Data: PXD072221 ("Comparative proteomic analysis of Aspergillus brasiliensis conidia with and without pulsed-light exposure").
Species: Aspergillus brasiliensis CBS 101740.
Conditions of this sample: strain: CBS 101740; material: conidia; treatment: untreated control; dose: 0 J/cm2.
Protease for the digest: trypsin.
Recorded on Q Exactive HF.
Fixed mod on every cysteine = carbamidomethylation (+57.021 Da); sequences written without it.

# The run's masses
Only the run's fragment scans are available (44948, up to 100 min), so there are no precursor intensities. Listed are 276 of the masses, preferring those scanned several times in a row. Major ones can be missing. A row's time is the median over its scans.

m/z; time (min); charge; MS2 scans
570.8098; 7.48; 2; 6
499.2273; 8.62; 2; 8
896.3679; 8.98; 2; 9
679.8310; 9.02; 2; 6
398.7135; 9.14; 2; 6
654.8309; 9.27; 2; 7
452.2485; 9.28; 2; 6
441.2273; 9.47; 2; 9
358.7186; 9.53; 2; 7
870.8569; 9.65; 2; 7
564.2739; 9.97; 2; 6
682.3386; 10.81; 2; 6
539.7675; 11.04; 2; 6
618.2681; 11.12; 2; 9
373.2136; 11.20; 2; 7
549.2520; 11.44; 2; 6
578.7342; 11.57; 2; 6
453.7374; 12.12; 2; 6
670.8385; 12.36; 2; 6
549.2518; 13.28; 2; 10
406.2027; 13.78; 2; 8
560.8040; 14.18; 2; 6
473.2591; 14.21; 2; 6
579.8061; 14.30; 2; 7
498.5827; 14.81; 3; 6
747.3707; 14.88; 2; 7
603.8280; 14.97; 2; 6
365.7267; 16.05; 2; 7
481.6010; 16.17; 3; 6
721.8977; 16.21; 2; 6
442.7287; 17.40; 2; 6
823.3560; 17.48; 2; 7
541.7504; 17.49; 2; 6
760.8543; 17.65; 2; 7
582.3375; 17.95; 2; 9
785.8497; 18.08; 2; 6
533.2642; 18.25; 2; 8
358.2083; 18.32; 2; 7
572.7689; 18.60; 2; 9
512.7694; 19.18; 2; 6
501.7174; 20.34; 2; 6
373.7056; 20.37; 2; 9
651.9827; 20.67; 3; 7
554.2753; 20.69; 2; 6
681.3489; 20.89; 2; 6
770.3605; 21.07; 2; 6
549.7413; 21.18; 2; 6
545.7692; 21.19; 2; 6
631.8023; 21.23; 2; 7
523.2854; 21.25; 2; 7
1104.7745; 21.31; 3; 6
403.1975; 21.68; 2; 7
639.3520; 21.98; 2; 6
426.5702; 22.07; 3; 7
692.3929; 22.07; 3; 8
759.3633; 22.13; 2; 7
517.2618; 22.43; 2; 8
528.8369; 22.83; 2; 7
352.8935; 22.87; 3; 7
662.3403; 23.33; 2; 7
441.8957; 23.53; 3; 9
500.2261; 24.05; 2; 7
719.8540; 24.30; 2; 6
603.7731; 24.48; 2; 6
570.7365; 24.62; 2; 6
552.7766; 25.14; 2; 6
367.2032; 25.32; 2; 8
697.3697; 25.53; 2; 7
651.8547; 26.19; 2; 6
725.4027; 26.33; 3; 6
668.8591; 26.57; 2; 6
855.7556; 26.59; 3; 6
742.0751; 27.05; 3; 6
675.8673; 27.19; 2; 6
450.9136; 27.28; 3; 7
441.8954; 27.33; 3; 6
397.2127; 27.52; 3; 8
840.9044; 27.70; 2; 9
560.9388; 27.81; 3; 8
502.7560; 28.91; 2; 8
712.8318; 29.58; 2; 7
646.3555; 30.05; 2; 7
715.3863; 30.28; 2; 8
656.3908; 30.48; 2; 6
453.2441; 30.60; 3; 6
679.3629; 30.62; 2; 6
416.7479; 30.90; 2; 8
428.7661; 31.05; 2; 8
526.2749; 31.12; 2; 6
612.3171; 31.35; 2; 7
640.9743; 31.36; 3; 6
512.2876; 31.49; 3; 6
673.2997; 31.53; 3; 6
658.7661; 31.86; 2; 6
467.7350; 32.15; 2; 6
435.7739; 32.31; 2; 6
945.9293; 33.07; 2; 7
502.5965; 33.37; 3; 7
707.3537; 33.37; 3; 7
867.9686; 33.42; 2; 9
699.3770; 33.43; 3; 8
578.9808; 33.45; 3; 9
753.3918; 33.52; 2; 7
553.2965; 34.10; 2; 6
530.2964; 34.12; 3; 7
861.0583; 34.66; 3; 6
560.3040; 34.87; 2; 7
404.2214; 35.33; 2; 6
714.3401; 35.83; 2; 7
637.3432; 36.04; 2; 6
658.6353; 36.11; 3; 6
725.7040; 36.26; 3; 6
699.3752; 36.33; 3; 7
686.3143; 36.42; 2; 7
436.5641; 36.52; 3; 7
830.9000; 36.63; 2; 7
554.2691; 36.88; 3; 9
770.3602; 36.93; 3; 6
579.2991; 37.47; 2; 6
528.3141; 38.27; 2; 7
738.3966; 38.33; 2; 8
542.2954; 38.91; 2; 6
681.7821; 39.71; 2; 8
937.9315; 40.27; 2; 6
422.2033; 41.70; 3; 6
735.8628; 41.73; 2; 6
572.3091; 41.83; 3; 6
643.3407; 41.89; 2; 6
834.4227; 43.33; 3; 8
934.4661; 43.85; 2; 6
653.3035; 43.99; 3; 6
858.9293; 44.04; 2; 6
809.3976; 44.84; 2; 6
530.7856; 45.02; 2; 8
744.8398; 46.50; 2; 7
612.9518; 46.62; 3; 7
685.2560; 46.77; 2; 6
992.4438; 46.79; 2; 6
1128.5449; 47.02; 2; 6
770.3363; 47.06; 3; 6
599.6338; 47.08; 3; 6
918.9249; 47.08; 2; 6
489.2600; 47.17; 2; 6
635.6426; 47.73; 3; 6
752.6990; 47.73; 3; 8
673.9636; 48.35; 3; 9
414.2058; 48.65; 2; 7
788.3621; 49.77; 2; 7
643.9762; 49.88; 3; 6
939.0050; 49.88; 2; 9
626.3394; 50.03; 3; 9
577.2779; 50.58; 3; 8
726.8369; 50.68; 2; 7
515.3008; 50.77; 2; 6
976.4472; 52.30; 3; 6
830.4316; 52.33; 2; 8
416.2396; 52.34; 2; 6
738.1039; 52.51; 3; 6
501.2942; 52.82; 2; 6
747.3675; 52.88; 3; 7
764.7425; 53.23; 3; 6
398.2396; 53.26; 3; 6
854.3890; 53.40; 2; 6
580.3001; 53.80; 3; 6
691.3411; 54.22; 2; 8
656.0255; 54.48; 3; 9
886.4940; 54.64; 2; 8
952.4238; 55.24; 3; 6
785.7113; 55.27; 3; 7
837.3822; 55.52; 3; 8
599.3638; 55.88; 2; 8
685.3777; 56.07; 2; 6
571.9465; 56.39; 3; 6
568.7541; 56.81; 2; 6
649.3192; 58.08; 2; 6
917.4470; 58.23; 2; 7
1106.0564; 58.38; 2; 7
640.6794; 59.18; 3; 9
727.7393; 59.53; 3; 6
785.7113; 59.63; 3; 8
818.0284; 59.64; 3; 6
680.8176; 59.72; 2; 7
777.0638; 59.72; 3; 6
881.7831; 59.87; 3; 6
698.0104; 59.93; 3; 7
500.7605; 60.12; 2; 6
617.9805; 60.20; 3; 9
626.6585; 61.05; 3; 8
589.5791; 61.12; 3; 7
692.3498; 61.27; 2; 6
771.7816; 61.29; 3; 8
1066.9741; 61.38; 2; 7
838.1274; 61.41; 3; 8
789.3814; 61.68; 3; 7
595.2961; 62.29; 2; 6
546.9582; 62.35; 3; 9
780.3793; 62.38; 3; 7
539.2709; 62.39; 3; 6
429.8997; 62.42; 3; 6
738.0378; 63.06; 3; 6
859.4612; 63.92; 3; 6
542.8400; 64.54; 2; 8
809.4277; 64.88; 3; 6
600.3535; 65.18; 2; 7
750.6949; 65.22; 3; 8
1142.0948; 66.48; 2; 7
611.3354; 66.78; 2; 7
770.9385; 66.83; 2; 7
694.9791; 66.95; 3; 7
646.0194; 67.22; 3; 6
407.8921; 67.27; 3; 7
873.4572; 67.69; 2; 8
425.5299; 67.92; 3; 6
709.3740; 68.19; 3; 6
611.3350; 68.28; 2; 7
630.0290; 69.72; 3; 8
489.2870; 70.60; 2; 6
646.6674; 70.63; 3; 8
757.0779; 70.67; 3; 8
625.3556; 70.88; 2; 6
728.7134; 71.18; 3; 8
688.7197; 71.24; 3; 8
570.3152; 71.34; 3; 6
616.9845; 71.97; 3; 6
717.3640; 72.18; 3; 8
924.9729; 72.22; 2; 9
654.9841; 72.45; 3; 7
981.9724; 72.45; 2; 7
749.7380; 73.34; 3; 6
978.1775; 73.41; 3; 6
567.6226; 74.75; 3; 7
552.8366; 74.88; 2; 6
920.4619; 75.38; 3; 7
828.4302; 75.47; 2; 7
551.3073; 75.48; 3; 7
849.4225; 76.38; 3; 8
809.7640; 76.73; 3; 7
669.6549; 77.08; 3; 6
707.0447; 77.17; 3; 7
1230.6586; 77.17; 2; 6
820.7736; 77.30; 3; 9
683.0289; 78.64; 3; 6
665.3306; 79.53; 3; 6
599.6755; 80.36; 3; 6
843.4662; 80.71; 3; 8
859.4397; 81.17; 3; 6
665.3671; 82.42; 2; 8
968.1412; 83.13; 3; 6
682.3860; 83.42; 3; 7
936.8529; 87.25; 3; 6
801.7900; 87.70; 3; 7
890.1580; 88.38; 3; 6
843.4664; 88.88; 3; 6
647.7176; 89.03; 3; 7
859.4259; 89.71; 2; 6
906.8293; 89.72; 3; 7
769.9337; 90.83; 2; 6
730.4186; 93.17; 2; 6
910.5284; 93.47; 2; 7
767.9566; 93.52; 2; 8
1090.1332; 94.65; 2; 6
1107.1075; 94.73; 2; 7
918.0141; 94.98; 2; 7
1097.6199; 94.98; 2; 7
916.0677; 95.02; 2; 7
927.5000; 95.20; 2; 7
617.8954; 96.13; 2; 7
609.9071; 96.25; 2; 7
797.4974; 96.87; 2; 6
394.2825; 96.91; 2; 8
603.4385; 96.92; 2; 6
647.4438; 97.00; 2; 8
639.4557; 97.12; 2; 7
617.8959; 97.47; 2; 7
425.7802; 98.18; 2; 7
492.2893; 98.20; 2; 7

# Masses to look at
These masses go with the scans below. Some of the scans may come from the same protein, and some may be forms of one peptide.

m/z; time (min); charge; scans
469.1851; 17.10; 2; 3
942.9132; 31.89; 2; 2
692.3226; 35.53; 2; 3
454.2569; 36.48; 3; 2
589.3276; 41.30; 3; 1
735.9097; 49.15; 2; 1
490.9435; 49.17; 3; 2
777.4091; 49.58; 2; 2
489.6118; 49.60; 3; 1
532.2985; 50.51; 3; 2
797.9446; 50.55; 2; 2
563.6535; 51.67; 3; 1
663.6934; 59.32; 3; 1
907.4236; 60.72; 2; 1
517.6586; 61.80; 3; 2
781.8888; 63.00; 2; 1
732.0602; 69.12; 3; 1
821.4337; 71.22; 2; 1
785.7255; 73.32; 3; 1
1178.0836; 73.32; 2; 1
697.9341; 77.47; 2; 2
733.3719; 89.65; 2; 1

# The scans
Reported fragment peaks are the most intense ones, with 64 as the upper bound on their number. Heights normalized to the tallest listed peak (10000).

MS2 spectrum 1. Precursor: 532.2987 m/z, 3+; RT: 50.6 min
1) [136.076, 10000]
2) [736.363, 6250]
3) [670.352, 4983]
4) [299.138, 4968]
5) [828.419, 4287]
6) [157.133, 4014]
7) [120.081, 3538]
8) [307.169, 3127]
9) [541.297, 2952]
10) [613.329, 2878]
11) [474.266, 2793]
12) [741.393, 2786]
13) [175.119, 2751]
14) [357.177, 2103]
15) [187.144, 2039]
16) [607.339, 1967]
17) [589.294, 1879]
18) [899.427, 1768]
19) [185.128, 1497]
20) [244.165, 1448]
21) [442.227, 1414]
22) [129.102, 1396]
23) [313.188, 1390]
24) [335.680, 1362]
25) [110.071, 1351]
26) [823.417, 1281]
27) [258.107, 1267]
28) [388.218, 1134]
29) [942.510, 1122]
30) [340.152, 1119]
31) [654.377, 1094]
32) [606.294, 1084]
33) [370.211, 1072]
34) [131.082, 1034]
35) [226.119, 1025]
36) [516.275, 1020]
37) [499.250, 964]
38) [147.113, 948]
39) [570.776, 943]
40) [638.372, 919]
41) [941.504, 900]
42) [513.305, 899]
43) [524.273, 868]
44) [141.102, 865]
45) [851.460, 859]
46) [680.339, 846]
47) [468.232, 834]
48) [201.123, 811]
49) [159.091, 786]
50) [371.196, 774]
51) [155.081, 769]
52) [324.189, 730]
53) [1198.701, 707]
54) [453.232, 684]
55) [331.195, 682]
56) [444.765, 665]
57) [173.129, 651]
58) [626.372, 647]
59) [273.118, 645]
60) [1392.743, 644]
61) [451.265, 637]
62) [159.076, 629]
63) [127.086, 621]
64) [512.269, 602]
Interpretation: ALQEVILSAGPQGSPK, confident
Peak identities: y7 (670.35), y9 (828.42), a2 (157.13), y6^2 (307.17), b5 (541.30), y6 (613.33), y8 (741.39), internal-QEV (357.18), b2 (185.13), y2 (244.17), b4 (442.23), y1-H2O (129.10), b3 (313.19), y7^2 (335.68), y4 (388.22), b6 (654.38), y4-H2O (370.21), internal-AGP (226.12), y5 (516.28), y5-NH3 (499.25), y1 (147.11), y10 (941.50), a5 (513.31), b5-NH3 (524.27), y8^2 (371.20), y3 (331.20), internal-QGS (273.12), y14-H2O (1392.74)

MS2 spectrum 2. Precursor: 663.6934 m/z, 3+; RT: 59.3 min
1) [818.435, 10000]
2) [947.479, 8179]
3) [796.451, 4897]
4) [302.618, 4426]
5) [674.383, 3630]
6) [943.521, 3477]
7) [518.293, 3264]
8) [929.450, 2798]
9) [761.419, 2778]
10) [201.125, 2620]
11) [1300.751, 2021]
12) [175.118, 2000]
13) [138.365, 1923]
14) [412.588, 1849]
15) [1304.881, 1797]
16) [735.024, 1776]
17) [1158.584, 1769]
Interpretation: VEKPSALAFVEGSGVEITR, fairly confident
Peak identities: y8 (818.44), y9 (947.48), b8 (796.45), y6 (674.38), b9 (943.52), y4 (518.29), y7 (761.42), a2 (201.13), y1 (175.12)

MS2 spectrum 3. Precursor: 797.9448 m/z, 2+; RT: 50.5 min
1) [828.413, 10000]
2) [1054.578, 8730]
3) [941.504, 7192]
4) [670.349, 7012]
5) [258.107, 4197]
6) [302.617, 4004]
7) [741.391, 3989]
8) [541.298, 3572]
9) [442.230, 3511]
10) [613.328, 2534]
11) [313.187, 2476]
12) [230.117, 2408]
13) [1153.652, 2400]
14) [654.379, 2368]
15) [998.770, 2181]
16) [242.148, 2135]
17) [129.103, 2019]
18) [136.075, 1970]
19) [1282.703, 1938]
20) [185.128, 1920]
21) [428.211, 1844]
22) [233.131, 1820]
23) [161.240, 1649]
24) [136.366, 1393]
The same neutral mass as scan 1, in a different charge state and at about the same time. The peaks in common include scan 1's b4, b5, b6, y6, y7, y8, y9 and y10.
Interpretation: ALQEVILSAGPQGSPK, confident
Peak identities: y9 (828.41), y11 (1054.58), y10 (941.50), y7 (670.35), internal-QE (258.11), y8 (741.39), b5 (541.30), b4 (442.23), y6 (613.33), b3 (313.19), y12 (1153.65), b6 (654.38), internal-LQ (242.15), y1-H2O (129.10), y13 (1282.70), b2 (185.13)

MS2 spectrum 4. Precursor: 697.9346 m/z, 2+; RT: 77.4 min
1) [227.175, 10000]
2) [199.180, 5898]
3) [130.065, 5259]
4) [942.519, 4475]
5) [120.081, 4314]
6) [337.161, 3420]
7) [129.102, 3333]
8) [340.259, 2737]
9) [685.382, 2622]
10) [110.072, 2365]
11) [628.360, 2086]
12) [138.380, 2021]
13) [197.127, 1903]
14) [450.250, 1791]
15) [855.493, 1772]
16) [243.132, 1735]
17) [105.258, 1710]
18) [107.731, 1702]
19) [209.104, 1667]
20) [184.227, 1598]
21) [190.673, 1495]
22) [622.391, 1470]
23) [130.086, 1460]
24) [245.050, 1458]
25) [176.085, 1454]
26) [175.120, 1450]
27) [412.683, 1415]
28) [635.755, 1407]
Interpretation: ILLLSGIGPAAELK, fairly confident
Peak identities: b2 (227.18), a2 (199.18), y10 (942.52), y1-H2O (129.10), b3 (340.26), y7 (685.38), y6 (628.36), y9 (855.49), internal-EL (243.13), y1-NH3 (130.09)

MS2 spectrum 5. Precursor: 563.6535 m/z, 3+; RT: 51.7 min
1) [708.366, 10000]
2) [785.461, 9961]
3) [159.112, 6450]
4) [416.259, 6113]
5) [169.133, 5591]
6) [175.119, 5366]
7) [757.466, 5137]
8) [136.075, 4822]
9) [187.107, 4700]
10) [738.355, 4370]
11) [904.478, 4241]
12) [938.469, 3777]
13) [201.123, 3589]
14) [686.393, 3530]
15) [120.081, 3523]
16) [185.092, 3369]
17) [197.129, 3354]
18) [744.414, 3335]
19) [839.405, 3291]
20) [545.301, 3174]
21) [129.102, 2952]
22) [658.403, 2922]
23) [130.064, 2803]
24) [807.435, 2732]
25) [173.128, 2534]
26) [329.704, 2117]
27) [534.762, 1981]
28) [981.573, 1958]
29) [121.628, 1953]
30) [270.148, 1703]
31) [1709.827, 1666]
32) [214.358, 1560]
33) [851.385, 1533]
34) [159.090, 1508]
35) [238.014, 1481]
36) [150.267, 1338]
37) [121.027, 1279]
Interpretation: LGYRPVVPVYEGLAR, confident
Peak identities: y6 (708.37), b7 (785.46), y4 (416.26), y1 (175.12), a7 (757.47), imm. Y (136.08), y8 (904.48), b6 (686.39), y5 (545.30), a6 (658.40), y7 (807.44), b9 (981.57)

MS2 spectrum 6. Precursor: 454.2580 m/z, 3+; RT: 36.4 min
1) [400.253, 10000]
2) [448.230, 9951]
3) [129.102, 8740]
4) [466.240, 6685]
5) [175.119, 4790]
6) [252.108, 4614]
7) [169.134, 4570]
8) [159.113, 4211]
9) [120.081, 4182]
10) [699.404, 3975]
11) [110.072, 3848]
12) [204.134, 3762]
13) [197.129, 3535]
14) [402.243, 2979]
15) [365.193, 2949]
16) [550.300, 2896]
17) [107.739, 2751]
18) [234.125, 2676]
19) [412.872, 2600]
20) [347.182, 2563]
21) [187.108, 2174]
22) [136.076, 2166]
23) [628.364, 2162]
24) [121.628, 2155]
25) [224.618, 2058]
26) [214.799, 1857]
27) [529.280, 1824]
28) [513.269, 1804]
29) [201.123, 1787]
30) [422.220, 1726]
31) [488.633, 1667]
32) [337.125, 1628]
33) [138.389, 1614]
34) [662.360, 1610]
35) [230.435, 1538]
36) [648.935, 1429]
Interpretation: HNITPVADLPVGK, confident
Peak identities: y4 (400.25), b4-H2O (448.23), y1-H2O (129.10), b4 (466.24), b2 (252.11), internal-PV-CO (169.13), y7 (699.40), imm. H (110.07), y2 (204.13), internal-PV (197.13), b3 (365.19), b3-H2O (347.18), y2-NH3 (187.11), y6 (628.36), b4-H2O^2 (224.62), b6 (662.36)

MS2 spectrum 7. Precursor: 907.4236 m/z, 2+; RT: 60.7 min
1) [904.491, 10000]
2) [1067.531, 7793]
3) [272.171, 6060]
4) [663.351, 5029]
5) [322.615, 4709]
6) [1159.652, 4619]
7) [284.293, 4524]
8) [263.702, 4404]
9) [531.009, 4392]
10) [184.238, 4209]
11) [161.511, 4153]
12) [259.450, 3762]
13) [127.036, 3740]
Interpretation: AQM(ox)DDGLYGAIYVEPR, fairly confident
Peak identities: y8 (904.49), y9 (1067.53), y2 (272.17), y5 (663.35)

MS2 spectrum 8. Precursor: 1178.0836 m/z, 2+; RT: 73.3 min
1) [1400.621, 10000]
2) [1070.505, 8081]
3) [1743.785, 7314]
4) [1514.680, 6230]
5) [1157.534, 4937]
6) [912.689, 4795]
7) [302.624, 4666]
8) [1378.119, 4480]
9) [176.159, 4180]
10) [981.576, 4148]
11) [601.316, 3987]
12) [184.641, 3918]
Interpretation: TALQVVTELGDASPADDDITPAR, tentative
Peak identities: y14 (1400.62), y10 (1070.51), y17 (1743.79), y11 (1157.53)

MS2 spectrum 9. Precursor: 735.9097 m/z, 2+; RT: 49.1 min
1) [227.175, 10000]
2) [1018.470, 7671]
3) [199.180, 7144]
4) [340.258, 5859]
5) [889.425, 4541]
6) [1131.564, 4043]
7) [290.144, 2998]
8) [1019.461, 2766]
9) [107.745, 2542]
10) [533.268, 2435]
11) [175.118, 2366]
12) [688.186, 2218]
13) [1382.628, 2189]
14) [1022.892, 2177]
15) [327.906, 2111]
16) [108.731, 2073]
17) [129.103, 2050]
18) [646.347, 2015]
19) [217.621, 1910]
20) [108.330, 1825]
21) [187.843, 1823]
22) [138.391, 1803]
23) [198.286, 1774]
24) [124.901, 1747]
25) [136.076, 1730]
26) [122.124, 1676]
Interpretation: ILLIEAGIDKDDR, confident
Peak identities: b2 (227.18), y9 (1018.47), a2 (199.18), b3 (340.26), y8 (889.43), y10 (1131.56), y2 (290.14), y4 (533.27), y1 (175.12)

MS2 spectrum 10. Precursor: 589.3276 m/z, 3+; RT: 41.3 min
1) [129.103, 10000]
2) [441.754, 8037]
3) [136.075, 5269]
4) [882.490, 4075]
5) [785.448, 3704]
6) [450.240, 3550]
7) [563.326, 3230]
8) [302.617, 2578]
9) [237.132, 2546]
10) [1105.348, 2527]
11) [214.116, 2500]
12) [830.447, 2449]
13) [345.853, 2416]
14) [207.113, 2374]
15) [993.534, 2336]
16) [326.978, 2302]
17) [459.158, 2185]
Interpretation: VNVHIPSHPPVLDSVR, fairly confident
Peak identities: y8^2 (441.75), y8 (882.49), y7 (785.45), b4 (450.24), b5 (563.33), internal-VH (237.13), b2 (214.12)

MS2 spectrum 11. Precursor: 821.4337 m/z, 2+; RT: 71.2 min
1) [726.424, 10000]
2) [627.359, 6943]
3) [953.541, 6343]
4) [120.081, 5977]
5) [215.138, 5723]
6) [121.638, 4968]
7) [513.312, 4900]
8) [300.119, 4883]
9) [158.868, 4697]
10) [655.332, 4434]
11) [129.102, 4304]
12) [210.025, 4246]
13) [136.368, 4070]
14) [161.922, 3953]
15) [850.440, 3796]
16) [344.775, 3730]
Interpretation: EIPDSFNLVNPQLR, fairly confident
Peak identities: y6 (726.42), y5 (627.36), y8 (953.54), imm. F (120.08), a2 (215.14), y4 (513.31), internal-PDS (300.12)

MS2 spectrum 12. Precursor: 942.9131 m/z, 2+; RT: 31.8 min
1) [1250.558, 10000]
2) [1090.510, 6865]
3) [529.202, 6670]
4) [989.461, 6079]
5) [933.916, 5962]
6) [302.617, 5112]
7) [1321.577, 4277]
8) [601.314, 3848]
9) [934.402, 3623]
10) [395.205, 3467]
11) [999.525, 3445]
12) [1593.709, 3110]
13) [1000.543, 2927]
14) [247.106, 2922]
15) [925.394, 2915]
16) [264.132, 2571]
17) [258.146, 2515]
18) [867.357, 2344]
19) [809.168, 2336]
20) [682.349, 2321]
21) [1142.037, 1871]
Interpretation: QYGNTACTGSYSTVGYR, fairly confident
Peak identities: y11 (1250.56), y10 (1090.51), y9 (989.46), parent-H2O^2 (933.92), y12 (1321.58), parent-NH3^2 (934.40), y3 (395.21), y15 (1593.71), a2 (264.13), internal-TVG (258.15), y6 (682.35)

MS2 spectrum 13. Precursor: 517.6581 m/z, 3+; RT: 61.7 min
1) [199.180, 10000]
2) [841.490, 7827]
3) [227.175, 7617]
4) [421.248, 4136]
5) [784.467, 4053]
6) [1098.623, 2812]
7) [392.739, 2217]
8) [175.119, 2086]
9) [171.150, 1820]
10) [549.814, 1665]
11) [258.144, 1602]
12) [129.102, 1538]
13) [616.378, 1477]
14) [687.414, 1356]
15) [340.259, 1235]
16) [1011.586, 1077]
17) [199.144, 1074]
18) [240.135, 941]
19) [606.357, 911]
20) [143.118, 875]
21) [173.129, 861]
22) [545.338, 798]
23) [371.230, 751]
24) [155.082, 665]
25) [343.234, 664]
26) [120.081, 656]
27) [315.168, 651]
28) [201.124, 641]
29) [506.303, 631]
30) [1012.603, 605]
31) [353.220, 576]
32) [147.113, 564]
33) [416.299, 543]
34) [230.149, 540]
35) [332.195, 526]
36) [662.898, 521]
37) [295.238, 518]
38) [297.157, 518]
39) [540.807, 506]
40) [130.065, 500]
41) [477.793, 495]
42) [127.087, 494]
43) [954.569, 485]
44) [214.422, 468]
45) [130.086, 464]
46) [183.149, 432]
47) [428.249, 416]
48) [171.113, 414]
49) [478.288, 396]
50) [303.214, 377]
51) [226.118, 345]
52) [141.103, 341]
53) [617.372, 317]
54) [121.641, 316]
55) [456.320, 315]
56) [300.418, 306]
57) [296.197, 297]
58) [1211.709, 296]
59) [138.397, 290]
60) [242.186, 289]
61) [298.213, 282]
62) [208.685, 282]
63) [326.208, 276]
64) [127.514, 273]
Against scan 4, this peptide measures about 156.10 Da heavier. The peaks in common include scan 4's b2 and b3. Shifted by that mass: that scan's y6 to 784.47 (y7 here), y7 to 841.49 (y8 here), y9 to 1011.59 (y10 here), y10 to 1098.62 (y11 here).
Interpretation: ILLLSGIGPAAELKR, confident
Peak identities: a2 (199.18), y8 (841.49), b2 (227.18), y8^2 (421.25), y7 (784.47), y11 (1098.62), y7^2 (392.74), y1 (175.12), y11^2 (549.81), internal-LSG (258.14), y5 (616.38), y6 (687.41), b3 (340.26), y10 (1011.59), internal-PAA (240.14), y12^2 (606.36), internal-GI-CO (143.12), internal-LS-CO (173.13), y4 (545.34), internal-ELK (371.23), internal-GP (155.08), internal-SGIG (315.17), internal-LS (201.12), y10^2 (506.30), internal-ELK-H2O (353.22), y3 (416.30), y13^2 (662.90), internal-GPAA (297.16), y11-H2O^2 (540.81), y9^2 (477.79), internal-GP-CO (127.09), y9 (954.57), internal-GI (171.11), y2 (303.21), internal-GPA (226.12), y12 (1211.71), internal-LK (242.19)

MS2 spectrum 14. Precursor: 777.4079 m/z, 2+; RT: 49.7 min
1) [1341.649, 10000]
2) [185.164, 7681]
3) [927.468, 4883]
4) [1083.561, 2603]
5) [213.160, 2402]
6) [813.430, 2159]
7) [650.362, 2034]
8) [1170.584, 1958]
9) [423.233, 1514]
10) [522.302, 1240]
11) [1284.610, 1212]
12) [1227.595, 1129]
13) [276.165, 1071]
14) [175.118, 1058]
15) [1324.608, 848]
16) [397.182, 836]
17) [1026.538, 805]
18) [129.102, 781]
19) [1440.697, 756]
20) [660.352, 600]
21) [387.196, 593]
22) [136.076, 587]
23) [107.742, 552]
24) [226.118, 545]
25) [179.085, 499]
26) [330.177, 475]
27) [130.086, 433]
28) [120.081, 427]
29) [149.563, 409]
Interpretation: IVGGGSGVNYQVFTR, confident
Peak identities: y13 (1341.65), a2 (185.16), y7 (927.47), y9 (1083.56), b2 (213.16), y6 (813.43), y5 (650.36), y10 (1170.58), y3 (423.23), y4 (522.30), y12 (1284.61), y11 (1227.60), y2 (276.17), y1 (175.12), y13-NH3 (1324.61), y8 (1026.54), y14 (1440.70), imm. Y (136.08), imm. F (120.08)

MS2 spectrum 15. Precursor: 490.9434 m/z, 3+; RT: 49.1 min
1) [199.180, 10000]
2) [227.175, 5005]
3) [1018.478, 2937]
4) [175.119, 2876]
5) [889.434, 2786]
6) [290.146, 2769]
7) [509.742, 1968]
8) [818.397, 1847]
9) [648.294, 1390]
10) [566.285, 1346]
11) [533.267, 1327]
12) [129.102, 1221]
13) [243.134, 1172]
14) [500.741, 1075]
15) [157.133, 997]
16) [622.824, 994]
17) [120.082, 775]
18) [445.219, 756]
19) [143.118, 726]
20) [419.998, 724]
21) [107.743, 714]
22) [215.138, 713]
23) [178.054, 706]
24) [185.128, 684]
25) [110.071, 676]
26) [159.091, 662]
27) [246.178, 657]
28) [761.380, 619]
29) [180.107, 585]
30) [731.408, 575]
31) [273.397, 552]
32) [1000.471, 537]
Same neutral mass as scan 9, in a different charge state and at about the same time. Shared peaks include that scan's b2, y1, y2, y4, y8 and y9.
Interpretation: ILLIEAGIDKDDR, confident
Peak identities: a2 (199.18), b2 (227.18), y9 (1018.48), y1 (175.12), y8 (889.43), y2 (290.15), y9^2 (509.74), y7 (818.40), y5 (648.29), y10^2 (566.29), y4 (533.27), internal-IE (243.13), y9-H2O^2 (500.74), y11^2 (622.82), y8^2 (445.22), internal-IE-CO (215.14), y6 (761.38), y9-H2O (1000.47)

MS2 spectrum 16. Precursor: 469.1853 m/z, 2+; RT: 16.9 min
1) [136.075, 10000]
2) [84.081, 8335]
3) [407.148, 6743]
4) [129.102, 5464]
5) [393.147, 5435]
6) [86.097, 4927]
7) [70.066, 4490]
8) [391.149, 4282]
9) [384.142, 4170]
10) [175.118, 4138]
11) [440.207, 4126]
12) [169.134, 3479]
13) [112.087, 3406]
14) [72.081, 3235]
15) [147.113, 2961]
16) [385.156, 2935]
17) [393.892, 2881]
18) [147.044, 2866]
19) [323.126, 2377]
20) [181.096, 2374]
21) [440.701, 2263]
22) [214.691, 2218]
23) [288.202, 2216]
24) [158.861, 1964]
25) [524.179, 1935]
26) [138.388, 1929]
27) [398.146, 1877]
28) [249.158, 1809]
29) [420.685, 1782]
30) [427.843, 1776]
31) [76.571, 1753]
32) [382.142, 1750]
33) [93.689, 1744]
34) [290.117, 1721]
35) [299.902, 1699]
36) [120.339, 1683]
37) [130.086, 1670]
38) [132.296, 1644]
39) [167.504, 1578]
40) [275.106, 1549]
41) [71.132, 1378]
Interpretation: unidentified

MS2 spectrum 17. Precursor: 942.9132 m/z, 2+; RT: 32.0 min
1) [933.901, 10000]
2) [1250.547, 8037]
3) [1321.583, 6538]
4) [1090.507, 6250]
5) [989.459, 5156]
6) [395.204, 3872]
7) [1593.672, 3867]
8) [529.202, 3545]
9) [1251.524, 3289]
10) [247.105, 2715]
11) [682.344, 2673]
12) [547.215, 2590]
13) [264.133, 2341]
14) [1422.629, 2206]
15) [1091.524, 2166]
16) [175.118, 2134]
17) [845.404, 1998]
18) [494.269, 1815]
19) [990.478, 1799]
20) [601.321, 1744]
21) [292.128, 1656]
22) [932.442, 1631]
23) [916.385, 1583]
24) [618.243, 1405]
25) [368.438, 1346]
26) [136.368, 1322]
Same precursor as scan 12 and at about the same time. Shared peaks include that scan's y3, y6, y9, y10, y11 and y12.
Interpretation: QYGNTACTGSYSTVGYR, confident
Peak identities: parent-H2O^2 (933.90), y11 (1250.55), y12 (1321.58), y10 (1090.51), y9 (989.46), y3 (395.20), y15 (1593.67), y6 (682.34), b5-NH3 (547.22), a2 (264.13), y13 (1422.63), y1 (175.12), y7 (845.40), y4 (494.27), b2 (292.13), y8 (932.44), b6-NH3 (618.24)

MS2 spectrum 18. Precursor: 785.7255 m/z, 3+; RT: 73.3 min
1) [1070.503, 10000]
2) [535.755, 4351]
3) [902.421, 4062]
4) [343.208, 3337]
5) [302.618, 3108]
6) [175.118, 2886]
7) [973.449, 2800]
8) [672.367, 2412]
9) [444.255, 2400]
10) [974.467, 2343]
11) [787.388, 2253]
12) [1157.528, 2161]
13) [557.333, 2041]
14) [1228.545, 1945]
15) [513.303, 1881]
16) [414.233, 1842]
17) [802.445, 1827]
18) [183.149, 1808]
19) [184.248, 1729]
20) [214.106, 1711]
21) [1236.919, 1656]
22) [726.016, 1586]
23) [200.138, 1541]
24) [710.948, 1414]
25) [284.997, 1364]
Interpretation: TALQVVTELGDASPADDDITPAR, confident
Peak identities: y10 (1070.50), y10^2 (535.76), y8 (902.42), y3 (343.21), y1 (175.12), y9 (973.45), y6 (672.37), y4 (444.26), y7 (787.39), y11 (1157.53), y5 (557.33), b5 (513.30), b4 (414.23)

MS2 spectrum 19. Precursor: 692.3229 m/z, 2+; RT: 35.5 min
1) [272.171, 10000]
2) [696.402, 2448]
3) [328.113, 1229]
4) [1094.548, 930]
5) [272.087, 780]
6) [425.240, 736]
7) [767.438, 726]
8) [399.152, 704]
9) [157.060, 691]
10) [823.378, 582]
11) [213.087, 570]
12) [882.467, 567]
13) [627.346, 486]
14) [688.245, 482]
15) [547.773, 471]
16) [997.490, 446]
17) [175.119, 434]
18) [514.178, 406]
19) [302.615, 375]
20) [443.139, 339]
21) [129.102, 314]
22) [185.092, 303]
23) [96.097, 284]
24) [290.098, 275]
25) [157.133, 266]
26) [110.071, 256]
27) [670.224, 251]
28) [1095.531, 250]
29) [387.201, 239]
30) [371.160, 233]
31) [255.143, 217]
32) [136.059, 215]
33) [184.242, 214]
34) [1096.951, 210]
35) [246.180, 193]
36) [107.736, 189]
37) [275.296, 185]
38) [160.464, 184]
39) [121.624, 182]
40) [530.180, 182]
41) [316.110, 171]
Interpretation: SSDPDDAPVLDPR, confident
Peak identities: y2 (272.17), y6 (696.40), internal-DPD (328.11), y10 (1094.55), b3-H2O (272.09), internal-PVLD (425.24), y7 (767.44), internal-PDDA (399.15), b2-H2O (157.06), internal-DP (213.09), y8 (882.47), b7 (688.25), y10^2 (547.77), y9 (997.49), y1 (175.12), internal-DPDD (443.14), internal-DP-CO (185.09), b3 (290.10), b7-H2O (670.22), y3 (387.20), y2-NH3 (255.14)

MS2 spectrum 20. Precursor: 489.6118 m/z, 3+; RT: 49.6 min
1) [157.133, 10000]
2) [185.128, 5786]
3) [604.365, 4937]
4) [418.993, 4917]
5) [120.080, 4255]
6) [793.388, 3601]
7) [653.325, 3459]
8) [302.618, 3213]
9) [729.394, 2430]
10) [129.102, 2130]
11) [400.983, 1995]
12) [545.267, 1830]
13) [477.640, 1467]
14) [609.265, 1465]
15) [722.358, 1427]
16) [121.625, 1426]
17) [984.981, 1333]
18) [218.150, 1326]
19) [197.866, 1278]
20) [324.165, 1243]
Interpretation: VSHITDPISSLVAK, fairly confident
Peak identities: y6 (604.37), b6 (653.33), y1-H2O (129.10), y2 (218.15), b3 (324.17)

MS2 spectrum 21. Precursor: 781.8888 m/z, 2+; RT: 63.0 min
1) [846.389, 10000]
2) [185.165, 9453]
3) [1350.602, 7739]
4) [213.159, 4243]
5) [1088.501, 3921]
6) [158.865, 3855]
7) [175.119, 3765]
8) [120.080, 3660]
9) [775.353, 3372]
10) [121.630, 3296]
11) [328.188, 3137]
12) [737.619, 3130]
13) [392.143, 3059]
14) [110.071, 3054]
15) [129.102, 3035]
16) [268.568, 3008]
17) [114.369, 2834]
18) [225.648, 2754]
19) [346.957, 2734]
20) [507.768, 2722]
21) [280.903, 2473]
Interpretation: IVDFEIAVENEER, confident
Peak identities: y7 (846.39), a2 (185.17), y11 (1350.60), b2 (213.16), y9 (1088.50), y1 (175.12), imm. F (120.08), y6 (775.35), b3 (328.19), internal-DFE (392.14)

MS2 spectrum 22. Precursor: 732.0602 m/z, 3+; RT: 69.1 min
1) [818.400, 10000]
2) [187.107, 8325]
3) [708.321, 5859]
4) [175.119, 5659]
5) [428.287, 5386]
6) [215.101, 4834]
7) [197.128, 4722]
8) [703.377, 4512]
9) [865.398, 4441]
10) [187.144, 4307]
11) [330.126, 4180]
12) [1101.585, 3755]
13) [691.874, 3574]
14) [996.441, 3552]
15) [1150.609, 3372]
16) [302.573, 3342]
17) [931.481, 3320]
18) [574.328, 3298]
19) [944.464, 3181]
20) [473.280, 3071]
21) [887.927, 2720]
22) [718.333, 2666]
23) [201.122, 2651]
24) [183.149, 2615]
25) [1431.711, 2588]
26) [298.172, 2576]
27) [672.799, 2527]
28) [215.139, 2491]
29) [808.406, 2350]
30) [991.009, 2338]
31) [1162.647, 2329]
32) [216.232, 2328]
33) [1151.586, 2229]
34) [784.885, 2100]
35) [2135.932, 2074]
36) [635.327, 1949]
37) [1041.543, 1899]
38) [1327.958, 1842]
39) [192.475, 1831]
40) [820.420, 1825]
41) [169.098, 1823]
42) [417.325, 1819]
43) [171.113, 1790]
Interpretation: LTAGIVAHCGLGLLDETAAGVR, confident
Peak identities: y8 (818.40), y1 (175.12), b2-H2O (197.13), y7 (703.38), a2 (187.14), y11 (1101.59), b12 (1150.61), y9 (931.48), y6 (574.33), y5 (473.28), y14 (1431.71), b2 (215.14), y15^2 (784.89), y16^2 (820.42)

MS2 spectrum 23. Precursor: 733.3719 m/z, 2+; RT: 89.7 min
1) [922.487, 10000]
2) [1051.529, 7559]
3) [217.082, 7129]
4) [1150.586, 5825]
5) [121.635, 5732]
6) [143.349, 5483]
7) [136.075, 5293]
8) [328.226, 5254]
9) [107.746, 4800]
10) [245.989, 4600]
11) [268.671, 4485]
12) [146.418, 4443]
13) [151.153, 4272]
Interpretation: TDVVEGIIDAMFR, fairly confident
Peak identities: y8 (922.49), y9 (1051.53), b2 (217.08), y10 (1150.59)

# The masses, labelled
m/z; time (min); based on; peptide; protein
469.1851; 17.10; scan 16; unknown; -
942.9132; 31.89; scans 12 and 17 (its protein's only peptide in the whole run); QYGNTACTGSYSTVGYR; Cyanovirin-N domain-containing protein (A0A1L9UMW2) (rests on one peptide)
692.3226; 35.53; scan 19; SSDPDDAPVLDPR; Glucose-methanol-choline oxidoreductase N-terminal domain-containing protein (A0A1L9U9G4)
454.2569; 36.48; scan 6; HNITPVADLPVGK; Glucose-methanol-choline oxidoreductase N-terminal domain-containing protein (A0A1L9U9G4)
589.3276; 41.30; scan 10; VNVHIPSHPPVLDSVR; dihydroneopterin aldolase (A0A1L9UK33)
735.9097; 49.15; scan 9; ILLIEAGIDKDDR; Glucose-methanol-choline oxidoreductase N-terminal domain-containing protein (A0A1L9U9G4)
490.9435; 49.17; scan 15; ILLIEAGIDKDDR; Glucose-methanol-choline oxidoreductase N-terminal domain-containing protein (A0A1L9U9G4)
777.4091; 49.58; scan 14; IVGGGSGVNYQVFTR; Glucose-methanol-choline oxidoreductase N-terminal domain-containing protein (A0A1L9U9G4)
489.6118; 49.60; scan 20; VSHITDPISSLVAK; Histone acetyltransferase ESA1 (A0A1L9UV75)
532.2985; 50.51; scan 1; ALQEVILSAGPQGSPK; Glucose-methanol-choline oxidoreductase N-terminal domain-containing protein (A0A1L9U9G4)
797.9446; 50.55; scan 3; ALQEVILSAGPQGSPK; Glucose-methanol-choline oxidoreductase N-terminal domain-containing protein (A0A1L9U9G4)
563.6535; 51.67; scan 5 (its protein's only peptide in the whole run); LGYRPVVPVYEGLAR; Sterol-4-alpha-carboxylate 3-dehydrogenase ERG26, decarboxylating (A0A1L9UBA4) (rests on one peptide)
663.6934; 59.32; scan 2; VEKPSALAFVEGSGVEITR; dihydroneopterin aldolase (A0A1L9UK33)
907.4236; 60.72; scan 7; AQM(ox)DDGLYGAIYVEPR; Laccase (A0A1L9UA12)
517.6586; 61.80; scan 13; ILLLSGIGPAAELKR; Glucose-methanol-choline oxidoreductase N-terminal domain-containing protein (A0A1L9U9G4)
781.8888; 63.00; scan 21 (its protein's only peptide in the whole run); IVDFEIAVENEER; GOLD domain-containing protein (A0A1L9UCM1) (rests on one peptide)
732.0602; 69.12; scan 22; LTAGIVAHCGLGLLDETAAGVR; dihydroneopterin aldolase (A0A1L9UK33)
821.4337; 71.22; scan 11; EIPDSFNLVNPQLR; Laccase (A0A1L9UA12)
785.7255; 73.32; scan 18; TALQVVTELGDASPADDDITPAR; Importin N-terminal domain-containing protein (A0A1L9V1T6)
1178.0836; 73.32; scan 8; TALQVVTELGDASPADDDITPAR (uncertain); Importin N-terminal domain-containing protein (A0A1L9V1T6), if the peptide is right
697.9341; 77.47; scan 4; ILLLSGIGPAAELK; Glucose-methanol-choline oxidoreductase N-terminal domain-containing protein (A0A1L9U9G4)
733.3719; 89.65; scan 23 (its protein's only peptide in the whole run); TDVVEGIIDAMFR; Uncharacterized protein (A0A1L9UGX5) (rests on one peptide)

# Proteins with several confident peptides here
- Scans 1, 3, 4, 6, 9, 13, 14, 15 and 19: 7 peptides of Glucose-methanol-choline oxidoreductase N-terminal domain-containing protein (ASPBRDRAFT_134278, A0A1L9U9G4). These scans cover residues 36-48, 88-102, 264-307 and 428-440 of its 560 residues.
- Scans 2, 10 and 22: 3 peptides of dihydroneopterin aldolase (ASPBRDRAFT_125285, A0A1L9UK33). These scans cover residues 6-21, 118-139 and 322-340 of its 350 residues.
- Scans 7 and 11: 2 peptides of Laccase (ASPBRDRAFT_133036, A0A1L9UA12). These scans cover residues 130-145 and 517-530 of its 614 residues.